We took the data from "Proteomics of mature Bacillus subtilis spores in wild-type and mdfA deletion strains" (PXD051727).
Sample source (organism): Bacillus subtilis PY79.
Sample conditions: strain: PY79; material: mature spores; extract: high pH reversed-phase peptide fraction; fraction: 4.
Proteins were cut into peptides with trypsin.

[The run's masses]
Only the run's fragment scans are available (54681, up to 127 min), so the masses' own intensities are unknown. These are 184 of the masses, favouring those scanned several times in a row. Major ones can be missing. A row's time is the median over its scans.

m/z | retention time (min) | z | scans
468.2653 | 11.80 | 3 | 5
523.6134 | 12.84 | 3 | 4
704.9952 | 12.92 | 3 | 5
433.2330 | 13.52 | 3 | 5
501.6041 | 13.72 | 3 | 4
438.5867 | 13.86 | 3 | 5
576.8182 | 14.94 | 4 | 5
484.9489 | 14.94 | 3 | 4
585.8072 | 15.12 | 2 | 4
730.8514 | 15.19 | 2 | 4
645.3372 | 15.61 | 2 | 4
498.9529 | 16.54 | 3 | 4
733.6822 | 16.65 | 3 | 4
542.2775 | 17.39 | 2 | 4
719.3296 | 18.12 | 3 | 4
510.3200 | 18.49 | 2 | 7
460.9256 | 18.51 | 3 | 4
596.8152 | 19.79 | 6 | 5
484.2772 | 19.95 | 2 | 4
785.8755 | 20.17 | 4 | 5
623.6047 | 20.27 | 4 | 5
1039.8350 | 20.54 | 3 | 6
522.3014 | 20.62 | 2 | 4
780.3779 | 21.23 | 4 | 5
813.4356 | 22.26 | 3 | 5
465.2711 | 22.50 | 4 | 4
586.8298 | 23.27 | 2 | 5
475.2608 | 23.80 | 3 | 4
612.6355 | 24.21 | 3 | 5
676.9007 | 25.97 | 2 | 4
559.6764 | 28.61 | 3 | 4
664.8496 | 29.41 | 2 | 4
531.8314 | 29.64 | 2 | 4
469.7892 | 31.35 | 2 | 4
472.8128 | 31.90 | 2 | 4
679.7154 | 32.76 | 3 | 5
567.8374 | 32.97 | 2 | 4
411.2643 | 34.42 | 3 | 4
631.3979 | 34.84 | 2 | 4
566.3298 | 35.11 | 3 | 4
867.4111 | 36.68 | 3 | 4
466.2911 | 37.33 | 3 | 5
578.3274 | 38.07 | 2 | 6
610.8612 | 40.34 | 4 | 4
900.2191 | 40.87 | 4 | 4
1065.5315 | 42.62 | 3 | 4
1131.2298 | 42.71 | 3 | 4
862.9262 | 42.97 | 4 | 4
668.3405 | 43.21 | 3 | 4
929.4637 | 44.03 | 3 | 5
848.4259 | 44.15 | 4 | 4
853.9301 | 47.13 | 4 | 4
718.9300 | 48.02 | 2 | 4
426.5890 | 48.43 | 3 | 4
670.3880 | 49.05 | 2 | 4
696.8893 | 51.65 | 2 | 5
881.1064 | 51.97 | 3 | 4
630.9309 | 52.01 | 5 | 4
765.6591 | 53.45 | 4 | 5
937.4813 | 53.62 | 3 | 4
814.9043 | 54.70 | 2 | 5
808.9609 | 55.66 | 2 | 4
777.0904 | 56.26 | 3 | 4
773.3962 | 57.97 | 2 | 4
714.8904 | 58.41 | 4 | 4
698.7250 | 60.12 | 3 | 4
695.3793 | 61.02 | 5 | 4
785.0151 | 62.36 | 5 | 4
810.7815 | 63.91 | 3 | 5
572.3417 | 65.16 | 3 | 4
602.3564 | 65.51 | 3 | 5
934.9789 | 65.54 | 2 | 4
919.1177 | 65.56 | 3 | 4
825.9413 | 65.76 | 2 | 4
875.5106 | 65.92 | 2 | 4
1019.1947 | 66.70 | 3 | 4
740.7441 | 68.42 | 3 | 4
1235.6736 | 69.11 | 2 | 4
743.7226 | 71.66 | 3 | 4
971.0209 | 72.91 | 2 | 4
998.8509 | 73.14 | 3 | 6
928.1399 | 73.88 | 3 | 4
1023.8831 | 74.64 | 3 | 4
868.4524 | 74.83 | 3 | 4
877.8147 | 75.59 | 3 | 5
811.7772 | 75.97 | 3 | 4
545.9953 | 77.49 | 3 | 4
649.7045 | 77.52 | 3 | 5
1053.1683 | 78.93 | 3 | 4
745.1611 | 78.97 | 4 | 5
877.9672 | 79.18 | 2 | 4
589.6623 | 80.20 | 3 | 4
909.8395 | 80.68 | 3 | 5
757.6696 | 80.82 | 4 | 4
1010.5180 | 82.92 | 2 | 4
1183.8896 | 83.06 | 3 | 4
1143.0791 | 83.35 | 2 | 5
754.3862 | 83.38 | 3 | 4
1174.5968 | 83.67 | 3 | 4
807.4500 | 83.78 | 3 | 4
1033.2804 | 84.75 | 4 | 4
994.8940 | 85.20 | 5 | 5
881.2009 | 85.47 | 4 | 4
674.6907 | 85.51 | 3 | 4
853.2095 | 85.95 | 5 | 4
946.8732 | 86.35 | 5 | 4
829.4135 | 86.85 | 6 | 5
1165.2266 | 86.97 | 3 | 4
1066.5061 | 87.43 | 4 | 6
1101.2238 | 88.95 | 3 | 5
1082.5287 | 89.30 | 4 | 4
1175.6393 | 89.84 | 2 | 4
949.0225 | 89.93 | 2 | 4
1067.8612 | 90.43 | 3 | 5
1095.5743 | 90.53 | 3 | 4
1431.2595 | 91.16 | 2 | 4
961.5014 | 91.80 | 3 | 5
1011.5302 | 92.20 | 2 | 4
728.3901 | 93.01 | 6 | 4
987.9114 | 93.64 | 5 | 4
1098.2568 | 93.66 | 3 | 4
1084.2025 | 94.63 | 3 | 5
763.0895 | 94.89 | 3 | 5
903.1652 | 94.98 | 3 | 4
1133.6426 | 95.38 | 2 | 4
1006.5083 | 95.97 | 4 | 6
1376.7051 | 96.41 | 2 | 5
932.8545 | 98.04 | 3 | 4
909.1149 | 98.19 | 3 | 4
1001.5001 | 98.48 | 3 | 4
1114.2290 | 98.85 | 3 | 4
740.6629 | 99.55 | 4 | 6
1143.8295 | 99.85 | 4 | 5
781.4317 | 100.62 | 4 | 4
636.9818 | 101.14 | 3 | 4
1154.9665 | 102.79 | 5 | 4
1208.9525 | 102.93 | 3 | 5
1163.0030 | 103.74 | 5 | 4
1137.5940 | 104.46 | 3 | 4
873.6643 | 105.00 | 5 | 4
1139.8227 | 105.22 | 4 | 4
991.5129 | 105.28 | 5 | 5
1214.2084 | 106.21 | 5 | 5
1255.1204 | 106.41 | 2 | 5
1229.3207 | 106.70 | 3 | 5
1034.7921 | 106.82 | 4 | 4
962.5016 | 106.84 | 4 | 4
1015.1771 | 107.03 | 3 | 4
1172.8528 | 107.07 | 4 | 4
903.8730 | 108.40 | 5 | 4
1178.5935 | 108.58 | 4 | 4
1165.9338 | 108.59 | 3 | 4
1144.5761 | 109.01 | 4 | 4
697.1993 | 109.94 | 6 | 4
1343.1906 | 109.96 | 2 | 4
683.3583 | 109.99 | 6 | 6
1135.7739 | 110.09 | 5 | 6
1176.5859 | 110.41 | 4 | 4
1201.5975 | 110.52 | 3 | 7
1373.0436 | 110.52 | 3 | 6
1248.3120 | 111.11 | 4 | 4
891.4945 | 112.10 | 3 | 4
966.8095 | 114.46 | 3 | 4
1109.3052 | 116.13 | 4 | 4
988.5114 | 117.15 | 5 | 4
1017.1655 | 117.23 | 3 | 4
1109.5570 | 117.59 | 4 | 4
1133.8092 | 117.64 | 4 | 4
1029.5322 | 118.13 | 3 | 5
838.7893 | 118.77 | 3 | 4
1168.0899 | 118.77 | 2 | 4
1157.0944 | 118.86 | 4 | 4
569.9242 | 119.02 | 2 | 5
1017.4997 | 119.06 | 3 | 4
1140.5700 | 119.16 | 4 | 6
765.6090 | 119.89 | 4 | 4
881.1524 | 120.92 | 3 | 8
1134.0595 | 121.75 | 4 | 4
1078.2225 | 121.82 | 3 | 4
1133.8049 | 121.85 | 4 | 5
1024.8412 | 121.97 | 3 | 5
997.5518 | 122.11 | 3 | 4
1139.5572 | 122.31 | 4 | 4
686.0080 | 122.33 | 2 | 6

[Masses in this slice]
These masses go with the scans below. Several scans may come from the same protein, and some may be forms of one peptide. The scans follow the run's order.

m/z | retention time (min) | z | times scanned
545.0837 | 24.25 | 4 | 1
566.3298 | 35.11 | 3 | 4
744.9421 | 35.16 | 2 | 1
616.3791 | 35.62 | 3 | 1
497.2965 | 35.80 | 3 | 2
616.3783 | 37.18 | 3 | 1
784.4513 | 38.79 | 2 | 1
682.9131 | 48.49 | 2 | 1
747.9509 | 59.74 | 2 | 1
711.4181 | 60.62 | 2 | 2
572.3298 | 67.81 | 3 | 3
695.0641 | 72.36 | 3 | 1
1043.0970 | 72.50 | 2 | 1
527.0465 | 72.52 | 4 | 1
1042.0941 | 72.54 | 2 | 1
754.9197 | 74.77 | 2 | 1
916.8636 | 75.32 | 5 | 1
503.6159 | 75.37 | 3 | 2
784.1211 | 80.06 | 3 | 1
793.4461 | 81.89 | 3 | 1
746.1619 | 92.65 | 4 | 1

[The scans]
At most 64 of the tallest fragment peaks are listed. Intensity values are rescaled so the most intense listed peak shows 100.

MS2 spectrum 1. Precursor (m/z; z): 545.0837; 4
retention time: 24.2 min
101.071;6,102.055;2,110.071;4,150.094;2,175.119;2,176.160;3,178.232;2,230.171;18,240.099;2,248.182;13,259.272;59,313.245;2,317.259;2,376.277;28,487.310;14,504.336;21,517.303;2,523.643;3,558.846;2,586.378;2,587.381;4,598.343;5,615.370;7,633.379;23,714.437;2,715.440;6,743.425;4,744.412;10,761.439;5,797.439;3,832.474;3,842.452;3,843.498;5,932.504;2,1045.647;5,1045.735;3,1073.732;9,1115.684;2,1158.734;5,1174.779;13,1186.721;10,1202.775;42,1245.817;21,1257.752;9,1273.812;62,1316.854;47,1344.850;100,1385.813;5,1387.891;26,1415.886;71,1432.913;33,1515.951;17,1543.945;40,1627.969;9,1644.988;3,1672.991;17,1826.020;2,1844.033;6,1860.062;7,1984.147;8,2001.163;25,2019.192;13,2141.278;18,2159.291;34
ID: [TMT6plex]-K[TMT6plex]K[TMT6plex]EEAAAQEQK[TMT6plex] at M+1
Est. probability: 99%
Close rivals: none in contention
Peak identities: 101.071 (Q immonium), 102.055 (E immonium), 230.171 (cleaved tag), 376.277 (y1), 487.310 (y2-NH3), 504.336 (y2), 615.370 (y3-H2O), 633.379 (y3), 743.425 (y4-H2O), 744.412 (y4-NH3), 761.439 (y4), 832.474 (y5), 1045.735 (a3), 1073.732 (b3), 1174.779 (a4), 1202.775 (b4), 1245.817 (a5), 1273.812 (b5), 1316.854 (a6), 1344.850 (b6), 1387.891 (a7), 1415.886 (b7), 1515.951 (a8), 1543.945 (b8), 1644.988 (a9), 1672.991 (b9)

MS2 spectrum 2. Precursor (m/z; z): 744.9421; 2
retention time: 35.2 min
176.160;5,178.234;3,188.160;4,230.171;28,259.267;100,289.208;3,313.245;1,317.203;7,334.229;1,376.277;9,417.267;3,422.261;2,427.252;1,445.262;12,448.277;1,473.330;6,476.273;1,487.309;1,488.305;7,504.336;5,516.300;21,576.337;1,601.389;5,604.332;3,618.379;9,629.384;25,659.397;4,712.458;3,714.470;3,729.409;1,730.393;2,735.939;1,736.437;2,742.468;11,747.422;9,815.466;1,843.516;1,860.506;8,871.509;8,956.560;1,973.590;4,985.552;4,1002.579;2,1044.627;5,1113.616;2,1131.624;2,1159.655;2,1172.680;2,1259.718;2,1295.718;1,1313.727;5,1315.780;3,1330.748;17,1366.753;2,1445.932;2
ID: [TMT6plex]-SQALIENQK[TMT6plex]
Est. probability: 99%
Close rivals: none in contention
Peak identities: 230.171 (cleaved tag), 289.208 (a1), 317.203 (b1), 376.277 (y1), 417.267 (a2), 427.252 (b2-H2O), 445.262 (b2), 487.309 (y2-NH3), 488.305 (a3), 504.336 (y2), 516.300 (b3), 601.389 (a4), 618.379 (y3), 629.384 (b4), 714.470 (a5), 729.409 (y4-H2O), 730.393 (y4-NH3), 735.939 (p-H2O²⁺), 736.437 (p-NH3²⁺), 742.468 (b5), 747.422 (y4), 843.516 (a6), 860.506 (y5), 871.509 (b6), 956.560 (y6-NH3), 973.590 (y6), 985.552 (b7), 1044.627 (y7), 1113.616 (b8), 1172.680 (y8)

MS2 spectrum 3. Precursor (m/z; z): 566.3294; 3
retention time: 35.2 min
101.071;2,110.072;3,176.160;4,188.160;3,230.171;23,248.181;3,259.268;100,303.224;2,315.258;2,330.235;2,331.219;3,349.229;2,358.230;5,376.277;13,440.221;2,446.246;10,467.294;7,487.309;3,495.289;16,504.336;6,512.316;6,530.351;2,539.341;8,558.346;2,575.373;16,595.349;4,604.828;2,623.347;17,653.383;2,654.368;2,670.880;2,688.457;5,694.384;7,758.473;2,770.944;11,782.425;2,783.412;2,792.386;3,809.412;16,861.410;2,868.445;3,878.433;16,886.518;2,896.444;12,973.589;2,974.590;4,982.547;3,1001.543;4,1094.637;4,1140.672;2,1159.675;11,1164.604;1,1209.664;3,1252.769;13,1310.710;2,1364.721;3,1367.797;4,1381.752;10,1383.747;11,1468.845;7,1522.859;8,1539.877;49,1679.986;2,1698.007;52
ID: [TMT6plex]-GAHQADSLIAQK[TMT6plex]
Est. probability: 99%
Close rivals: none in contention
Peak identities: 101.071 (Q immonium), 110.072 (H immonium), 230.171 (cleaved tag), 330.235 (a2), 358.230 (b2), 376.277 (y1), 467.294 (a3), 487.309 (y2-NH3), 495.289 (b3), 504.336 (y2), 558.346 (y3-NH3), 575.373 (y3), 595.349 (a4), 623.347 (b4), 688.457 (y4), 694.384 (b5), 792.386 (b6-NH3), 809.412 (b6), 868.445 (a7), 878.433 (b7-H2O), 896.444 (b7)

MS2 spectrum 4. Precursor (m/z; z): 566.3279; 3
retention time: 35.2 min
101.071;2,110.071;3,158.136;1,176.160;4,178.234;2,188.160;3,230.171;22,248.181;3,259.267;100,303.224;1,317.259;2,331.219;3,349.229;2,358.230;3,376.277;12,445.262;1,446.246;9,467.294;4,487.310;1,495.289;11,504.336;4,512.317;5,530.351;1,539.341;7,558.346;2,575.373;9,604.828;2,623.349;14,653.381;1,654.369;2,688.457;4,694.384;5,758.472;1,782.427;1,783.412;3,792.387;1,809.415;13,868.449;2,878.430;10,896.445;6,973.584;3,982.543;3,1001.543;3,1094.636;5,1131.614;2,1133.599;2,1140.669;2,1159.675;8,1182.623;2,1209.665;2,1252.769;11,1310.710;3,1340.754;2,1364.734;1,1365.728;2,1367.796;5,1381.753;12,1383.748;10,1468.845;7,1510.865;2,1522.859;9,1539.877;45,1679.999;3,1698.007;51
The same precursor as scan 3 and at about the same time. Shared peaks include scan 3's b4, b5, b6, b7, y1, y2, y3 and y4.
ID: [TMT6plex]-GAHQADSLIAQK[TMT6plex]
Est. probability: 99%
Close rivals: none in contention
Peak identities: 101.071 (Q immonium), 110.071 (H immonium), 230.171 (cleaved tag), 358.230 (b2), 376.277 (y1), 467.294 (a3), 487.310 (y2-NH3), 495.289 (b3), 504.336 (y2), 558.346 (y3-NH3), 575.373 (y3), 623.349 (b4), 688.457 (y4), 694.384 (b5), 792.387 (b6-NH3), 809.415 (b6), 868.449 (a7), 878.430 (b7-H2O), 896.445 (b7)

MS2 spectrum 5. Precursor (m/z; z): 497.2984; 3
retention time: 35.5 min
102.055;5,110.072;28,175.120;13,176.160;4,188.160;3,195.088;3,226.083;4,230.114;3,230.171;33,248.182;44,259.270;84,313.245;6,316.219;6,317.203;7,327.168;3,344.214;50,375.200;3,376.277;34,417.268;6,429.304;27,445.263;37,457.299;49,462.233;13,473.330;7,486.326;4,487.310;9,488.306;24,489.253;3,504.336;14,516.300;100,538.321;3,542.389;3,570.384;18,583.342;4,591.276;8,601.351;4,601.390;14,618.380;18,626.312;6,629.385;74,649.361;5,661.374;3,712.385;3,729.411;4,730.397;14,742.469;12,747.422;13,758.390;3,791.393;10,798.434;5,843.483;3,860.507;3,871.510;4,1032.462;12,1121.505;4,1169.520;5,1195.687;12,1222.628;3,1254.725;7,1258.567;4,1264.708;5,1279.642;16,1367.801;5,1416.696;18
ID: [TMT6plex]-SQALIENQK[TMT6plex] at M+1
Est. probability: 99%
Close rivals: none in contention
Peak identities: 102.055 (E immonium), 230.171 (cleaved tag), 317.203 (b1), 376.277 (y1), 417.268 (a2), 445.263 (b2), 486.326 (y2-H2O), 487.310 (y2-NH3), 488.306 (a3), 504.336 (y2), 516.300 (b3), 601.351 (y3-NH3), 601.390 (a4), 618.380 (y3), 629.385 (b4), 729.411 (y4-H2O), 730.397 (y4-NH3), 742.469 (b5), 747.422 (y4), 843.483 (y5-NH3), 860.507 (y5), 871.510 (b6)

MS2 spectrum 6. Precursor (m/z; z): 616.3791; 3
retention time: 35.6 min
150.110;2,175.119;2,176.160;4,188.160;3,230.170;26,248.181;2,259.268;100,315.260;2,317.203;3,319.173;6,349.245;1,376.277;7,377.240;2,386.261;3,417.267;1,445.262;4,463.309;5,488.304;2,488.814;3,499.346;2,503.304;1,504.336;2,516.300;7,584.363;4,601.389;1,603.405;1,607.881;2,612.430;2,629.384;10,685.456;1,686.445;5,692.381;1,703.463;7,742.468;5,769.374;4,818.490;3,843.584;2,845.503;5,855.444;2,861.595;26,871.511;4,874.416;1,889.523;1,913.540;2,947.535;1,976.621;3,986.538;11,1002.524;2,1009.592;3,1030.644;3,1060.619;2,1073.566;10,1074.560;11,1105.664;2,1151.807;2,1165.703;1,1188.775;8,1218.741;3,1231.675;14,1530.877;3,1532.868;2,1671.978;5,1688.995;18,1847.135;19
Compared with scan 2, the neutral mass is about 358.25 Da heavier. Recurring here: that scan's b1, b2, b3, b4, b5, b6 and y1. Moved by the same mass: that scan's y3 to 976.621 (y4 here), y4 to 1105.664 (y5 here), y5 to 1218.741 (y6 here).
ID: [TMT6plex]-SQALIEN[Deamidated]QK[TMT6plex]K[TMT6plex]
Est. probability: 99%
Close rivals: none in contention
Peak identities: 230.170 (cleaved tag), 317.203 (b1), 376.277 (y1), 417.267 (a2), 445.262 (b2), 488.304 (a3), 488.814 (y4²⁺), 516.300 (b3), 601.389 (a4), 629.384 (b4), 742.468 (b5), 843.584 (y3-H2O), 861.595 (y3), 871.511 (b6), 976.621 (y4), 986.538 (b7), 1105.664 (y5), 1218.741 (y6), 1847.135 (p)

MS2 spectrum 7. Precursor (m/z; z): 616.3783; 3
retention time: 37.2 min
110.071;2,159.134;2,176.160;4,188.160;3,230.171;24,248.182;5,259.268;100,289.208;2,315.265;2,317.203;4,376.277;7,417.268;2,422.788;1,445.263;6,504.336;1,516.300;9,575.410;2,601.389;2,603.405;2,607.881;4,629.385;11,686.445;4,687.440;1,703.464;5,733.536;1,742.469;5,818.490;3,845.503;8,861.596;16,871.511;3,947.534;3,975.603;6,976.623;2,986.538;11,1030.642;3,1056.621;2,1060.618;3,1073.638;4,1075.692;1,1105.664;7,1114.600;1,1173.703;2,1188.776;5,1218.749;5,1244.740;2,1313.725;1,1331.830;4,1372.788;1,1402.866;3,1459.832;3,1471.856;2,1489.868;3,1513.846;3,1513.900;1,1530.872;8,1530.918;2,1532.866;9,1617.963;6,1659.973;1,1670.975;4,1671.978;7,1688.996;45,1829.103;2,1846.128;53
The same precursor as scan 6, but 2 min later. The peaks in common include that scan's b5, b6, b7, y1, y3, y4, y5 and y6.
ID: [TMT6plex]-SQALIEN[Deamidated]QK[TMT6plex]K[TMT6plex]
Est. probability: 99%
Close rivals: none in contention
Peak identities: 230.171 (cleaved tag), 289.208 (a1), 317.203 (b1), 376.277 (y1), 417.268 (a2), 422.788 (y3-NH3²⁺), 445.263 (b2), 516.300 (b3), 601.389 (a4), 629.385 (b4), 733.536 (y2), 742.469 (b5), 861.596 (y3), 871.511 (b6), 976.623 (y4), 986.538 (b7), 1105.664 (y5), 1114.600 (b8), 1218.749 (y6), 1331.830 (y7), 1402.866 (y8), 1471.856 (b9), 1513.900 (y9-NH3), 1530.918 (y9)

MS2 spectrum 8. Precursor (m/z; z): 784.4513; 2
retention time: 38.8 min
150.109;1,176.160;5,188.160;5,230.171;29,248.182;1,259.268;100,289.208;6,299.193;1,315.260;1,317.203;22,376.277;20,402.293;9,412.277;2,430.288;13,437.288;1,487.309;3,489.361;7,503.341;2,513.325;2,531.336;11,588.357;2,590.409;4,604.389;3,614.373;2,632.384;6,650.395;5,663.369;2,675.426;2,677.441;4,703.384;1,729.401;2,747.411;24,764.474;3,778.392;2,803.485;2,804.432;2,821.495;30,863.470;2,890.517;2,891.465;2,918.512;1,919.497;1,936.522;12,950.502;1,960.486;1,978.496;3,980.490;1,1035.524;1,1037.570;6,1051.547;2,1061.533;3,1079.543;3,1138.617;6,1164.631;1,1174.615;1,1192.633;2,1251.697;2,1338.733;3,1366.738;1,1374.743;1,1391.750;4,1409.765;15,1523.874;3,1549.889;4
ID: [TMT6plex]-SITTN[Deamidated]GSSTIK[TMT6plex]
Est. probability: 99%
Close rivals: none in contention
Peak identities: 230.171 (cleaved tag), 289.208 (a1), 317.203 (b1), 376.277 (y1), 402.293 (a2), 412.277 (b2-H2O), 430.288 (b2), 489.361 (y2), 503.341 (a3), 513.325 (b3-H2O), 531.336 (b3), 590.409 (y3), 604.389 (a4), 614.373 (b4-H2O), 632.384 (b4), 677.441 (y4), 729.401 (b5-H2O), 747.411 (b5), 764.474 (y5), 803.485 (y6-H2O), 804.432 (b6), 821.495 (y6), 863.470 (a7), 891.465 (b7), 918.512 (y7-H2O), 919.497 (y7-NH3), 936.522 (y7), 950.502 (a8), 960.486 (b8-H2O), 978.496 (b8), 1037.570 (y8), 1051.547 (a9), 1061.533 (b9-H2O), 1079.543 (b9), 1138.617 (y9), 1164.631 (a10), 1174.615 (b10-H2O), 1192.633 (b10), 1251.697 (y10)

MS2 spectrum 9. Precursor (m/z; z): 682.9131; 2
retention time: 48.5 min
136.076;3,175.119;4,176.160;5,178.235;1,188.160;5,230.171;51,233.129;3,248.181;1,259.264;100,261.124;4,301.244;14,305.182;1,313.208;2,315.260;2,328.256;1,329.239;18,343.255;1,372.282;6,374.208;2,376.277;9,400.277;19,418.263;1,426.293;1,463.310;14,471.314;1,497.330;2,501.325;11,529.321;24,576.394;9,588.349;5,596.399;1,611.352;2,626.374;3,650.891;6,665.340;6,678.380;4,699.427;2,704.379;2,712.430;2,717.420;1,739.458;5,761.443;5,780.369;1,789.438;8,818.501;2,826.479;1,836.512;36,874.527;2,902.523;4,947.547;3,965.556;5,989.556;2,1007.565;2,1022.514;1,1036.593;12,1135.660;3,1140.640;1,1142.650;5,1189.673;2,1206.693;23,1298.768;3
ID: [TMT6plex]-VAEPYLSK[TMT6plex]
Est. probability: 99%
Close rivals: none in contention
Peak identities: 136.076 (Y immonium), 230.171 (cleaved tag), 233.129 (PY-CO internal), 261.124 (PY internal), 301.244 (a1), 329.239 (b1), 372.282 (a2), 374.208 (PYL internal), 376.277 (y1), 400.277 (b2), 463.310 (y2), 501.325 (a3), 529.321 (b3), 576.394 (y3), 626.374 (b4), 739.458 (y4), 761.443 (a5), 789.438 (b5), 818.501 (y5-H2O), 836.512 (y5), 874.527 (a6), 902.523 (b6), 947.547 (y6-H2O), 965.556 (y6), 989.556 (b7), 1036.593 (y7)

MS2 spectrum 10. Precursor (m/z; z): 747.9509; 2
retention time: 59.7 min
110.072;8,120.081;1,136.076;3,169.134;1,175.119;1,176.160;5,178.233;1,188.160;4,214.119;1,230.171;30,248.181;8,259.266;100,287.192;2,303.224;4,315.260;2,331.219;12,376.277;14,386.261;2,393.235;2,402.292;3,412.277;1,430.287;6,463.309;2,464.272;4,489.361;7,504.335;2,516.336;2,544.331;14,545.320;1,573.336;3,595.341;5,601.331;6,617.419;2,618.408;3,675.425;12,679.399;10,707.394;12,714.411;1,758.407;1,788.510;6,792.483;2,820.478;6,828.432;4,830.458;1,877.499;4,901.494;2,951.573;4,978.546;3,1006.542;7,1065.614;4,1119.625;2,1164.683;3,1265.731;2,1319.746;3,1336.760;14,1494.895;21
ID: [TMT6plex]-TVNYIGELK[TMT6plex]
Est. probability: 99%
Close rivals: none in contention
Peak identities: 136.076 (Y immonium), 230.171 (cleaved tag), 303.224 (a1), 331.219 (b1), 376.277 (y1), 402.292 (a2), 412.277 (b2-H2O), 430.287 (b2), 489.361 (y2), 516.336 (a3), 544.331 (b3), 618.408 (y3), 675.425 (y4), 679.399 (a4), 707.394 (b4), 788.510 (y5), 792.483 (a5), 820.478 (b5), 877.499 (b6), 951.573 (y6), 978.546 (a7), 1006.542 (b7), 1065.614 (y7), 1119.625 (b8), 1164.683 (y8), 1494.895 (p)

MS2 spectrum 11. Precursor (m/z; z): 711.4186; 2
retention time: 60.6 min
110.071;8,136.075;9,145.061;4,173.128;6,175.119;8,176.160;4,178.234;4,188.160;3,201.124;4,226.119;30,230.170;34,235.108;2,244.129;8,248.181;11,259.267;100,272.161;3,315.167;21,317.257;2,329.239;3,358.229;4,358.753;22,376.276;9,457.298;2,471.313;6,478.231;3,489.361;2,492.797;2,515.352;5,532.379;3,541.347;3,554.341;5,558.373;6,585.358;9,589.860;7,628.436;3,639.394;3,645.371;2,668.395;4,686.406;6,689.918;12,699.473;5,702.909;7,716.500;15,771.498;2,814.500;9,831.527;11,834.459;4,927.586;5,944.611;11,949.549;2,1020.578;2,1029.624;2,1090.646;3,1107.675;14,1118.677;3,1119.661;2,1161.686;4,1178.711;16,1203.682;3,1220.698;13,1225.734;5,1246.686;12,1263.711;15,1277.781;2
ID: TVNYIGELK[TMT6plex]R
Est. probability: 99%
Close rivals: none in contention
Peak identities: 136.075 (Y immonium), 173.128 (a2), 175.119 (y1), 201.124 (b2), 230.170 (cleaved tag), 315.167 (b3), 478.231 (b4), 515.352 (y2-NH3), 532.379 (y2), 554.341 (y7²⁺), 628.436 (y3-NH3), 702.909 (p-NH3²⁺), 814.500 (y5-NH3), 831.527 (y5), 927.586 (y6-NH3), 944.611 (y6), 1090.646 (y7-NH3), 1107.675 (y7)

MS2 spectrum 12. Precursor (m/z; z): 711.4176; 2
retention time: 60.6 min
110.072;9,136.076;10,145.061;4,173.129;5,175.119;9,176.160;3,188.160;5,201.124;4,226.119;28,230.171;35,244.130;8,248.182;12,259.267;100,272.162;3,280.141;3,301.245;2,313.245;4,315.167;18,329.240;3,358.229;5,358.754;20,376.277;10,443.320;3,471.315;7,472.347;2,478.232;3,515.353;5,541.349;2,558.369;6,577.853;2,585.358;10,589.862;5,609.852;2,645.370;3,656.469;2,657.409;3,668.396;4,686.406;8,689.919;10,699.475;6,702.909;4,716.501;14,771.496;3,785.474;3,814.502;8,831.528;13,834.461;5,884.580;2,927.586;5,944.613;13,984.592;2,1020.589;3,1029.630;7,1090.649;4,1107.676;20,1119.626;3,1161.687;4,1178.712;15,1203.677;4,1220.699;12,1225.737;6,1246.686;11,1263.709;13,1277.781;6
Same precursor as scan 11 and at about the same time. Shared peaks include scan 11's b2, b3, b4, y1, y5, y6 and y7.
ID: TVNYIGELK[TMT6plex]R
Est. probability: 99%
Close rivals: none in contention
Peak identities: 136.076 (Y immonium), 173.129 (a2), 175.119 (y1), 201.124 (b2), 230.171 (cleaved tag), 315.167 (b3), 478.232 (b4), 515.353 (y2-NH3), 702.909 (p-NH3²⁺), 814.502 (y5-NH3), 831.528 (y5), 927.586 (y6-NH3), 944.613 (y6), 1090.649 (y7-NH3), 1107.676 (y7)

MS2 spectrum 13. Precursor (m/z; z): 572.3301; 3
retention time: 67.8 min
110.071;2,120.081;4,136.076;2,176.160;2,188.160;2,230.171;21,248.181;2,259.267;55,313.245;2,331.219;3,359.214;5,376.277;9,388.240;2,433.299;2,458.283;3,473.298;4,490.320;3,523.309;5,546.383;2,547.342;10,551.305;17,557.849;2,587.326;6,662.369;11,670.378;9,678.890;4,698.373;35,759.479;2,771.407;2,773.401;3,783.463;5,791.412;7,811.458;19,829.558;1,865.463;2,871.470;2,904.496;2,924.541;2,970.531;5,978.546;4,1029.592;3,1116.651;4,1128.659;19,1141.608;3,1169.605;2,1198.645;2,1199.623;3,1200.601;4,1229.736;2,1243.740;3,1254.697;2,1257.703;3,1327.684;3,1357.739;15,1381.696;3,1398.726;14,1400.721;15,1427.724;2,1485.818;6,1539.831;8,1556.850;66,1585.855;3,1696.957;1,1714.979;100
ID: no peptide assigned

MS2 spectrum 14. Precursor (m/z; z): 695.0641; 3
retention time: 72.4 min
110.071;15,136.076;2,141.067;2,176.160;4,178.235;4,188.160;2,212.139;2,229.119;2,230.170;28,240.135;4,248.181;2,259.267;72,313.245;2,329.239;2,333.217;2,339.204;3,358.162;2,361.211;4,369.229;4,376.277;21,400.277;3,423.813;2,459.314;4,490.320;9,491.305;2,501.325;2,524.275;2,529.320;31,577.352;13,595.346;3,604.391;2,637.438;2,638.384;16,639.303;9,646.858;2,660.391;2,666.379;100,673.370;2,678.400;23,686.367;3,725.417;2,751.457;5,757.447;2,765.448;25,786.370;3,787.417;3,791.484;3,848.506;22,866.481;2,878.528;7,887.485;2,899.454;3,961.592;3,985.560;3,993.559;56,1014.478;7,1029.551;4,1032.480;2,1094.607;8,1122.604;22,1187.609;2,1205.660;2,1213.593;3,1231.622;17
ID: [TMT6plex]-VAEHVLDEIGITSNK[TMT6plex]
Est. probability: 99%
Close rivals: none in contention
Peak identities: 110.071 (H immonium), 229.119 (LD internal), 230.170 (cleaved tag), 329.239 (b1), 358.162 (LDE internal), 376.277 (y1), 400.277 (b2), 490.320 (y2), 501.325 (a3), 529.320 (b3), 577.352 (y3), 638.384 (a4), 646.858 (b10²⁺), 660.391 (y4-H2O), 666.379 (b4), 678.400 (y4), 765.448 (b5), 791.484 (y5), 848.506 (y6), 878.528 (b6), 961.592 (y7), 993.559 (b7), 1094.607 (a8), 1122.604 (b8), 1205.660 (y9)

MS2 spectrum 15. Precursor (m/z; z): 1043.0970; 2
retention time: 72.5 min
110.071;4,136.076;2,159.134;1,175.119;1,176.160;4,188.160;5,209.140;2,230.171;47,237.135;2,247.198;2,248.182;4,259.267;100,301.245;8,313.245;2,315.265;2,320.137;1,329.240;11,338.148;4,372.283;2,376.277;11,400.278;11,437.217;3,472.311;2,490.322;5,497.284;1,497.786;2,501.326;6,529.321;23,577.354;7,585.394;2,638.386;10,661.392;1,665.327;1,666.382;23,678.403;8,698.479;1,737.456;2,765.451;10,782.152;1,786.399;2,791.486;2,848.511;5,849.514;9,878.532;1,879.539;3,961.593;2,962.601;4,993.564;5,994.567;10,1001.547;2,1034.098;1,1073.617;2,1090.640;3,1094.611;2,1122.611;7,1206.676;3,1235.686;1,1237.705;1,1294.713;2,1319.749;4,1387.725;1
ID: [TMT6plex]-VAEHVLDEIGITSNK[TMT6plex] at M+2
Est. probability: 99%
Close rivals: none in contention
Peak identities: 110.071 (H immonium), 230.171 (cleaved tag), 301.245 (a1), 320.137 (AEH-H2O internal), 329.240 (b1), 338.148 (AEH internal), 372.283 (a2), 376.277 (y1), 400.278 (b2), 437.217 (AEHV internal), 472.311 (y2-H2O), 490.322 (y2), 497.284 (b7²⁺), 497.786 (b7²⁺ 13C), 501.326 (a3), 529.321 (b3), 577.354 (y3), 638.386 (a4), 666.382 (b4), 678.403 (y4), 737.456 (a5), 765.451 (b5), 791.486 (y5), 848.511 (y6), 849.514 (y6 13C), 878.532 (b6), 879.539 (b6 13C), 961.593 (y7), 962.601 (y7 13C), 993.564 (b7), 994.567 (b7 13C), 1073.617 (y8-NH3), 1090.640 (y8), 1094.611 (a8), 1122.611 (b8), 1235.686 (b9)

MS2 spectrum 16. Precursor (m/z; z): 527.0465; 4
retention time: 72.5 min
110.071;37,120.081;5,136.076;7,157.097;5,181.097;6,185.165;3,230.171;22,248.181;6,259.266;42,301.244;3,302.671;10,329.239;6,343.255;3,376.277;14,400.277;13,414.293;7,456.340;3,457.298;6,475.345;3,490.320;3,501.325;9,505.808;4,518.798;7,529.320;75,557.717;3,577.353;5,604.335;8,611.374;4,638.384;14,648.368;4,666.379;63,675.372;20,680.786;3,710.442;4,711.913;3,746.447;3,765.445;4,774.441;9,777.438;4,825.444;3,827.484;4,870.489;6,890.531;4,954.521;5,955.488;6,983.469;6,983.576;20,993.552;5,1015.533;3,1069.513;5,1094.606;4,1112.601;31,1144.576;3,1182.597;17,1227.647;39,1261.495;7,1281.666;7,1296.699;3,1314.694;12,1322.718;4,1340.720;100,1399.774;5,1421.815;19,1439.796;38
Relative to scan 14, the neutral mass is about 21.99 Da heavier. The peaks in common include scan 14's b2, b3, b4, b5, b7, y1, y2 and y3. Moved by the same mass: scan 14's b8 to 1144.576, y9 to 1227.647.
ID: [TMT6plex]-VAEHVLDEIGITSNK[TMT6plex] + a sodium ion in place of a proton (+21.982 Da) (site open)
Est. probability: 90%
Close rivals: none in contention
Peak identities: 110.071 (H immonium), 230.171 (cleaved tag), 301.244 (a1), 329.239 (b1), 376.277 (y1), 400.277 (b2), 490.320 (y2), 501.325 (a3), 529.320 (b3), 577.353 (y3), 638.384 (a4), 648.368 (b4-H2O), 666.379 (b4), 765.445 (b5), 993.552 (b7), 1094.606 (y8-H2O), 1144.576 (b8), 1227.647 (y9), 1314.694 (b10), 1322.718 (y10-H2O), 1340.720 (y10), 1439.796 (y11)

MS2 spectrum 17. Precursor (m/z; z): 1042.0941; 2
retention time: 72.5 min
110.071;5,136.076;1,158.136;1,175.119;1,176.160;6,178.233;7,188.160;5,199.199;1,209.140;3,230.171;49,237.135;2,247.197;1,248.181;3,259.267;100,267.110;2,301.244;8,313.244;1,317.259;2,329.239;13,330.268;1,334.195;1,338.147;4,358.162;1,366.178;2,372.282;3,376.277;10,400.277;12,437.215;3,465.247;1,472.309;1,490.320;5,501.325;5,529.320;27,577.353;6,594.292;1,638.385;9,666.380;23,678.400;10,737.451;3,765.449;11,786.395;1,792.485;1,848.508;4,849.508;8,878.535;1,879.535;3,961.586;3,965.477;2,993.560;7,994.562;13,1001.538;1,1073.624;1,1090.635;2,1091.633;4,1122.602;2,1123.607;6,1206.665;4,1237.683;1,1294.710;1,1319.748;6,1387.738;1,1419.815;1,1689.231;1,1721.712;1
Same neutral mass as scan 14, in a different charge state and at about the same time. The peaks in common include scan 14's b7, b8, y1, y2, y3, y4, y6 and y7.
ID: [TMT6plex]-VAEHVLDEIGITSNK[TMT6plex]
Est. probability: 99%
Close rivals: none in contention
Peak identities: 110.071 (H immonium), 230.171 (cleaved tag), 301.244 (a1), 329.239 (b1), 338.147 (AEH internal), 358.162 (LDE internal), 366.178 (EHV internal), 372.282 (a2), 376.277 (y1), 400.277 (b2), 437.215 (AEHV internal), 465.247 (HVLD internal), 472.309 (y2-H2O), 490.320 (y2), 501.325 (a3), 529.320 (b3), 577.353 (y3), 638.385 (a4), 666.380 (b4), 678.400 (y4), 737.451 (a5), 765.449 (b5), 848.508 (y6), 878.535 (b6), 961.586 (y7), 993.560 (b7), 1090.635 (y8), 1122.602 (b8)

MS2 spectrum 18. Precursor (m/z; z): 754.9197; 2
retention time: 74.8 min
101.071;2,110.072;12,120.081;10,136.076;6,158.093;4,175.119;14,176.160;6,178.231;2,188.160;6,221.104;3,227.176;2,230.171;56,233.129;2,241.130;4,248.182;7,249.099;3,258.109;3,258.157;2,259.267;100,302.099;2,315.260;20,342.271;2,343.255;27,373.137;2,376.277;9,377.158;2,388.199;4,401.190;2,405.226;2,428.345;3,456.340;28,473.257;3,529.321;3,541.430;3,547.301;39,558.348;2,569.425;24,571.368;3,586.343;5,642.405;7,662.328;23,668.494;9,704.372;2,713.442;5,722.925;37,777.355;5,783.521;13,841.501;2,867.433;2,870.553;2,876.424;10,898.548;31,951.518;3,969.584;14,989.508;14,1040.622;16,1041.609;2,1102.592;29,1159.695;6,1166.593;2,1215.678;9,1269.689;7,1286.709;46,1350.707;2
ID: [TMT6plex]-ILIVDDAAFM[Oxidation]R
Est. probability: 99%
Close rivals: none in contention
Peak identities: 120.081 (F immonium), 158.093 (y1-NH3), 175.119 (y1), 230.171 (cleaved tag), 258.109 (DAA internal), 258.157 (y2-CH4SO), 302.099 (DDA internal), 315.260 (a1), 343.255 (b1), 373.137 (DDAA internal), 405.226 (y3-CH4SO), 428.345 (a2), 456.340 (b2), 541.430 (a3), 547.301 (y5-CH4SO), 569.425 (b3), 662.328 (y6-CH4SO), 668.494 (b4), 722.925 (p-CH4SO²⁺), 777.355 (y7-CH4SO), 783.521 (b5), 870.553 (a6), 876.424 (y8-CH4SO), 898.548 (b6), 969.584 (b7), 989.508 (y9-CH4SO), 1040.622 (b8), 1102.592 (y10-CH4SO), 1166.593 (y10)

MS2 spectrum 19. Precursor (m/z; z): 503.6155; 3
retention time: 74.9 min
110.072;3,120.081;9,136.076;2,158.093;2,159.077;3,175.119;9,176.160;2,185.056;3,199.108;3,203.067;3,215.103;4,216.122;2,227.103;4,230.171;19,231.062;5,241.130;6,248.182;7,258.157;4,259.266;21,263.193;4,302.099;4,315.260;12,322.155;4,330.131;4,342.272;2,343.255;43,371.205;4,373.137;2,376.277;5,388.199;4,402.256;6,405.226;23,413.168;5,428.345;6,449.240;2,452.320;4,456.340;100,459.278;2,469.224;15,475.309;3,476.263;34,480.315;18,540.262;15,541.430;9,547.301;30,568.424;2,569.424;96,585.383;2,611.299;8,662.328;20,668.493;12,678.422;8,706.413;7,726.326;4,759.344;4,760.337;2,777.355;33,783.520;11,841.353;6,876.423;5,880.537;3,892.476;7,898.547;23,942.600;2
Same neutral mass as scan 18, at another charge and at about the same time. Recurring here: scan 18's b1, b2, b3, b4, b5, b6 and y1.
ID: [TMT6plex]-ILIVDDAAFM[Oxidation]R
Est. probability: 99%
Close rivals: none in contention
Peak identities: 120.081 (F immonium), 158.093 (y1-NH3), 175.119 (y1), 203.067 (DD-CO internal), 215.103 (VD internal), 230.171 (cleaved tag), 231.062 (DD internal), 258.157 (y2-CH4SO), 302.099 (DDA internal), 315.260 (a1), 322.155 (y2), 330.131 (VDD internal), 343.255 (b1), 373.137 (DDAA internal), 405.226 (y3-CH4SO), 428.345 (a2), 456.340 (b2), 469.224 (y3), 476.263 (y4-CH4SO), 540.262 (y4), 541.430 (a3), 547.301 (y5-CH4SO), 569.424 (b3), 611.299 (y5), 662.328 (y6-CH4SO), 668.493 (b4), 726.326 (y6), 777.355 (y7-CH4SO), 783.520 (b5), 841.353 (y7), 876.423 (y8-CH4SO), 880.537 (b6-H2O), 898.547 (b6)

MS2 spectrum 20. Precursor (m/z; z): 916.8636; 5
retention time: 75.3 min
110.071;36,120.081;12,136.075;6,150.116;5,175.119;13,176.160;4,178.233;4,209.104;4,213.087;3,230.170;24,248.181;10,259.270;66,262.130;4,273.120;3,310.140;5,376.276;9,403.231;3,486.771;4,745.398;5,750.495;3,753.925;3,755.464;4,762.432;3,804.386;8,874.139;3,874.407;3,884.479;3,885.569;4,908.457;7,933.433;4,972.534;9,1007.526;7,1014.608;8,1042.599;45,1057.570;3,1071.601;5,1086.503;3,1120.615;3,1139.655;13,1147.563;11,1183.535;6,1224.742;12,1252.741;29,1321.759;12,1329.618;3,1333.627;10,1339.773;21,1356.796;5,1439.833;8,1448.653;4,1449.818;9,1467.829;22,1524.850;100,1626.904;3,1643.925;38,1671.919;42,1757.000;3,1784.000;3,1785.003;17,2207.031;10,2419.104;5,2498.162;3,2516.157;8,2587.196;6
ID: [TMT6plex]-YK[TMT6plex]YEPLSQGFLHAAPPDIYRNPDDADTLESANEIDR at M+1
Est. probability: 99%
Close rivals: none in contention
Peak identities: 110.071 (H immonium), 120.081 (F immonium), 136.075 (Y immonium), 175.119 (y1), 209.104 (HA internal), 213.087 (PD internal), 230.170 (cleaved tag), 273.120 (y2-NH3), 310.140 (PPD internal), 403.231 (y3), 750.495 (b2), 753.925 (b9-H2O²⁺), 804.386 (y7), 885.569 (a3), 933.433 (y8), 1014.608 (a4), 1042.599 (b4), 1120.615 (b16-H2O²⁺), 1139.655 (b5), 1147.563 (y10), 1224.742 (a6), 1252.741 (b6), 1321.759 (b7-H2O), 1329.618 (y24²⁺), 1333.627 (y12), 1339.773 (b7), 1439.833 (a8), 1448.653 (y13), 1449.818 (b8-H2O), 1467.829 (b8), 1524.850 (b9), 1643.925 (a10), 1671.919 (b10), 1757.000 (a11), 1785.003 (b11), 2207.031 (y19), 2419.104 (y21), 2498.162 (y22-H2O), 2516.157 (y22), 2587.196 (y23)

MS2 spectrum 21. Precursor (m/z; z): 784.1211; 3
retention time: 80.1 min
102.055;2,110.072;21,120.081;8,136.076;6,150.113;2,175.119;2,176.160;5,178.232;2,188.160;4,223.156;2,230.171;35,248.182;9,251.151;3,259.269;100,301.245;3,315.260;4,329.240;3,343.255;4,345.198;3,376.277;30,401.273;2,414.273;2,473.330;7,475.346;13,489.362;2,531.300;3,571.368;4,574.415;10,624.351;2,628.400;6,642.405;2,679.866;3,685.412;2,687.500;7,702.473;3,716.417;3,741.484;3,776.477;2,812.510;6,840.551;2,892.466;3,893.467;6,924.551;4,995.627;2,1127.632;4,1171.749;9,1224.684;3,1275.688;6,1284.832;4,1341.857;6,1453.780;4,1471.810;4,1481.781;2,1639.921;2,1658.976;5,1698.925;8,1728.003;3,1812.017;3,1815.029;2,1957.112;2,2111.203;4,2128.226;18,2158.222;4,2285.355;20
ID: [TMT6plex]-VSDEEK[TMT6plex]EM[Oxidation]LLNLVK[TMT6plex]
Est. probability: 90%
Close rivals: none in contention
Peak identities: 102.055 (E immonium), 230.171 (cleaved tag), 301.245 (a1), 329.240 (b1), 376.277 (y1), 475.346 (y2), 531.300 (b3), 702.473 (y4), 1275.688 (b7), 1471.810 (b9-CH4SO), 1812.017 (b12-CH4SO)

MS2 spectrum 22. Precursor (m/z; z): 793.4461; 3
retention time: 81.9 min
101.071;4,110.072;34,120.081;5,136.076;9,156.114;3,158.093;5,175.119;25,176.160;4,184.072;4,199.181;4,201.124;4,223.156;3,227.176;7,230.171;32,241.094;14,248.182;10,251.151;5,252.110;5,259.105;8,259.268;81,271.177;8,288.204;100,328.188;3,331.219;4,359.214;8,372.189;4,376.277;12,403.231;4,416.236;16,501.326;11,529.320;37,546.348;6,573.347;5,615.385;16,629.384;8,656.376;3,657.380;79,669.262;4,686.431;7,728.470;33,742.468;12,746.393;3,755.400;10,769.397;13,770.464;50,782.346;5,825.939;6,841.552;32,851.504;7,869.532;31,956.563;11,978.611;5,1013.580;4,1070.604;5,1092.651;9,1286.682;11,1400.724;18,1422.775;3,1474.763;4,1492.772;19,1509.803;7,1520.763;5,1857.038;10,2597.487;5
ID: [TMT6plex]-EGIQLVSGGTDNHLILVDLR
Est. probability: 99%
Close rivals: none in contention
Peak identities: 101.071 (Q immonium), 110.072 (H immonium), 158.093 (y1-NH3), 175.119 (y1), 199.181 (LI-CO internal), 223.156 (HL-CO internal), 227.176 (LI internal), 230.171 (cleaved tag), 251.151 (HL internal), 252.110 (NH internal), 271.177 (y2-NH3), 288.204 (y2), 328.188 (LVD internal), 331.219 (a1), 359.214 (b1), 403.231 (y3), 416.236 (b2), 501.326 (a3), 529.320 (b3), 615.385 (y5), 629.384 (a4), 657.380 (b4), 728.470 (y6), 742.468 (a5), 755.400 (y14²⁺), 769.397 (b13²⁺), 770.464 (b5), 825.939 (b14²⁺), 841.552 (y7), 869.532 (b6), 956.563 (b7), 978.611 (y8), 1013.580 (b8), 1070.604 (b9), 1092.651 (y9), 1286.682 (b11), 1400.724 (b12), 1422.775 (y13), 1492.772 (y14-NH3), 1509.803 (y14), 1520.763 (b13-NH3)

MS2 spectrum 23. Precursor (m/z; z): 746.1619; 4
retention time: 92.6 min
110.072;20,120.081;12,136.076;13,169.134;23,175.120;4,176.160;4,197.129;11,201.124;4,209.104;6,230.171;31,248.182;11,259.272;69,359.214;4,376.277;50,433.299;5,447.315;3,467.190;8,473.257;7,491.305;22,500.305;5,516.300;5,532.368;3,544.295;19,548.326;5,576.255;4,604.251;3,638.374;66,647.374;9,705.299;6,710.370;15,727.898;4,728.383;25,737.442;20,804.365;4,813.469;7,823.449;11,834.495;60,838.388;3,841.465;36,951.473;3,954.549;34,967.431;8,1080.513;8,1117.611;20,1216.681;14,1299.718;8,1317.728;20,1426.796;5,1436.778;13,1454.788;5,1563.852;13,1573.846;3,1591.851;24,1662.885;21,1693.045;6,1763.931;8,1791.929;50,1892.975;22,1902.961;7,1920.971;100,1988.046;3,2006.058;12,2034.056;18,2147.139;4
ID: [TMT6plex]-ENAPSILYVTHHAEEILPVFDK[TMT6plex] at M+1
Est. probability: 99%
Close rivals: none in contention
Peak identities: 110.072 (H immonium), 120.081 (F immonium), 136.076 (Y immonium), 169.134 (PV-CO internal), 197.129 (PV internal), 201.124 (SI internal), 209.104 (HA internal), 230.171 (cleaved tag), 359.214 (b1), 376.277 (y1), 467.190 (HAEE internal), 473.257 (b2), 491.305 (y2), 516.300 (a3), 544.295 (b3), 638.374 (y3), 710.370 (b5-H2O), 727.898 (b11²⁺), 728.383 (b5), 737.442 (y4), 813.469 (a6), 823.449 (b6-H2O), 834.495 (y5), 841.465 (b6), 954.549 (b7), 1117.611 (b8), 1216.681 (b9), 1299.718 (b10-H2O), 1317.728 (b10), 1426.796 (a11), 1436.778 (b11-H2O), 1454.788 (b11), 1563.852 (a12), 1573.846 (b12-H2O), 1591.851 (b12), 1662.885 (b13), 1763.931 (a14), 1791.929 (b14), 1892.975 (a15), 1902.961 (b15-H2O), 1920.971 (b15), 2006.058 (a16), 2034.056 (b16), 2147.139 (b17)

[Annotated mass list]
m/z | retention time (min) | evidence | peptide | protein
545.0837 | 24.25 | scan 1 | [TMT6plex]-K[TMT6plex]K[TMT6plex]EEAAAQEQK[TMT6plex] at M+1 | cotW
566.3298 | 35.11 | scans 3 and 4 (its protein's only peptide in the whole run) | [TMT6plex]-GAHQADSLIAQK[TMT6plex] | yhxA (rests on one peptide)
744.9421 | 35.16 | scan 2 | [TMT6plex]-SQALIENQK[TMT6plex] | cotW
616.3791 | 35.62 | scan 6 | [TMT6plex]-SQALIEN[Deamidated]QK[TMT6plex]K[TMT6plex] | cotW
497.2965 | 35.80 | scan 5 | [TMT6plex]-SQALIENQK[TMT6plex] at M+1 | cotW
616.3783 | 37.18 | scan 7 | [TMT6plex]-SQALIEN[Deamidated]QK[TMT6plex]K[TMT6plex] | cotW
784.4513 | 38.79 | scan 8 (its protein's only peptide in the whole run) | [TMT6plex]-SITTN[Deamidated]GSSTIK[TMT6plex] | mnmM (rests on one peptide)
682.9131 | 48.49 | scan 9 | [TMT6plex]-VAEPYLSK[TMT6plex] | sipT
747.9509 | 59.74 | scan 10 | [TMT6plex]-TVNYIGELK[TMT6plex] | sipT
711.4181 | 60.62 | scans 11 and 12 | TVNYIGELK[TMT6plex]R | sipT
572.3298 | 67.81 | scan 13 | unlabelled | -
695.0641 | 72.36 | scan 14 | [TMT6plex]-VAEHVLDEIGITSNK[TMT6plex] | glyA
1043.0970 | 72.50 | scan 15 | [TMT6plex]-VAEHVLDEIGITSNK[TMT6plex] at M+2 | glyA
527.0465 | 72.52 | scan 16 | [TMT6plex]-VAEHVLDEIGITSNK[TMT6plex] + a sodium ion in place of a proton (+21.982 Da) (site open) | glyA
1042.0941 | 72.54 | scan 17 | [TMT6plex]-VAEHVLDEIGITSNK[TMT6plex] | glyA
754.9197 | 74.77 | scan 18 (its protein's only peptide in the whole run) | [TMT6plex]-ILIVDDAAFM[Oxidation]R | cheY (rests on one peptide)
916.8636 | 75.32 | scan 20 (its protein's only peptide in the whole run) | [TMT6plex]-YK[TMT6plex]YEPLSQGFLHAAPPDIYRNPDDADTLESANEIDR at M+1 | yhxA (rests on one peptide)
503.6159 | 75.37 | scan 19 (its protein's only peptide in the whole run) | [TMT6plex]-ILIVDDAAFM[Oxidation]R | cheY (rests on one peptide)
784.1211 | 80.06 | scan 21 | [TMT6plex]-VSDEEK[TMT6plex]EM[Oxidation]LLNLVK[TMT6plex] | cotW
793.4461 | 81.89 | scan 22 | [TMT6plex]-EGIQLVSGGTDNHLILVDLR | glyA
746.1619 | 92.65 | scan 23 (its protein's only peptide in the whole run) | [TMT6plex]-ENAPSILYVTHHAEEILPVFDK[TMT6plex] at M+1 | ylmA (rests on one peptide)

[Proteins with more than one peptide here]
- Scans 1, 2, 5, 6, 7 and 21: 4 peptides of Spore coat protein W (cotW, Q08310). These scans cover residues 42-55 and 61-81 of its 105 residues.
- Scans 3, 4 and 20: 2 peptides of Uncharacterized aminotransferase YhxA (yhxA, P33189). These scans cover residues 29-40 and 170-205 of its 450 residues.
- Scans 9, 10, 11 and 12: 3 peptides of Signal peptidase I T (sipT, P71013). These scans cover residues 67-76 and 117-124 of its 193 residues.
- Scans 14, 15, 16, 17 and 22: 2 peptides of Serine hydroxymethyltransferase (glyA, P39148). These scans cover residues 299-318 and 326-340 of its 415 residues.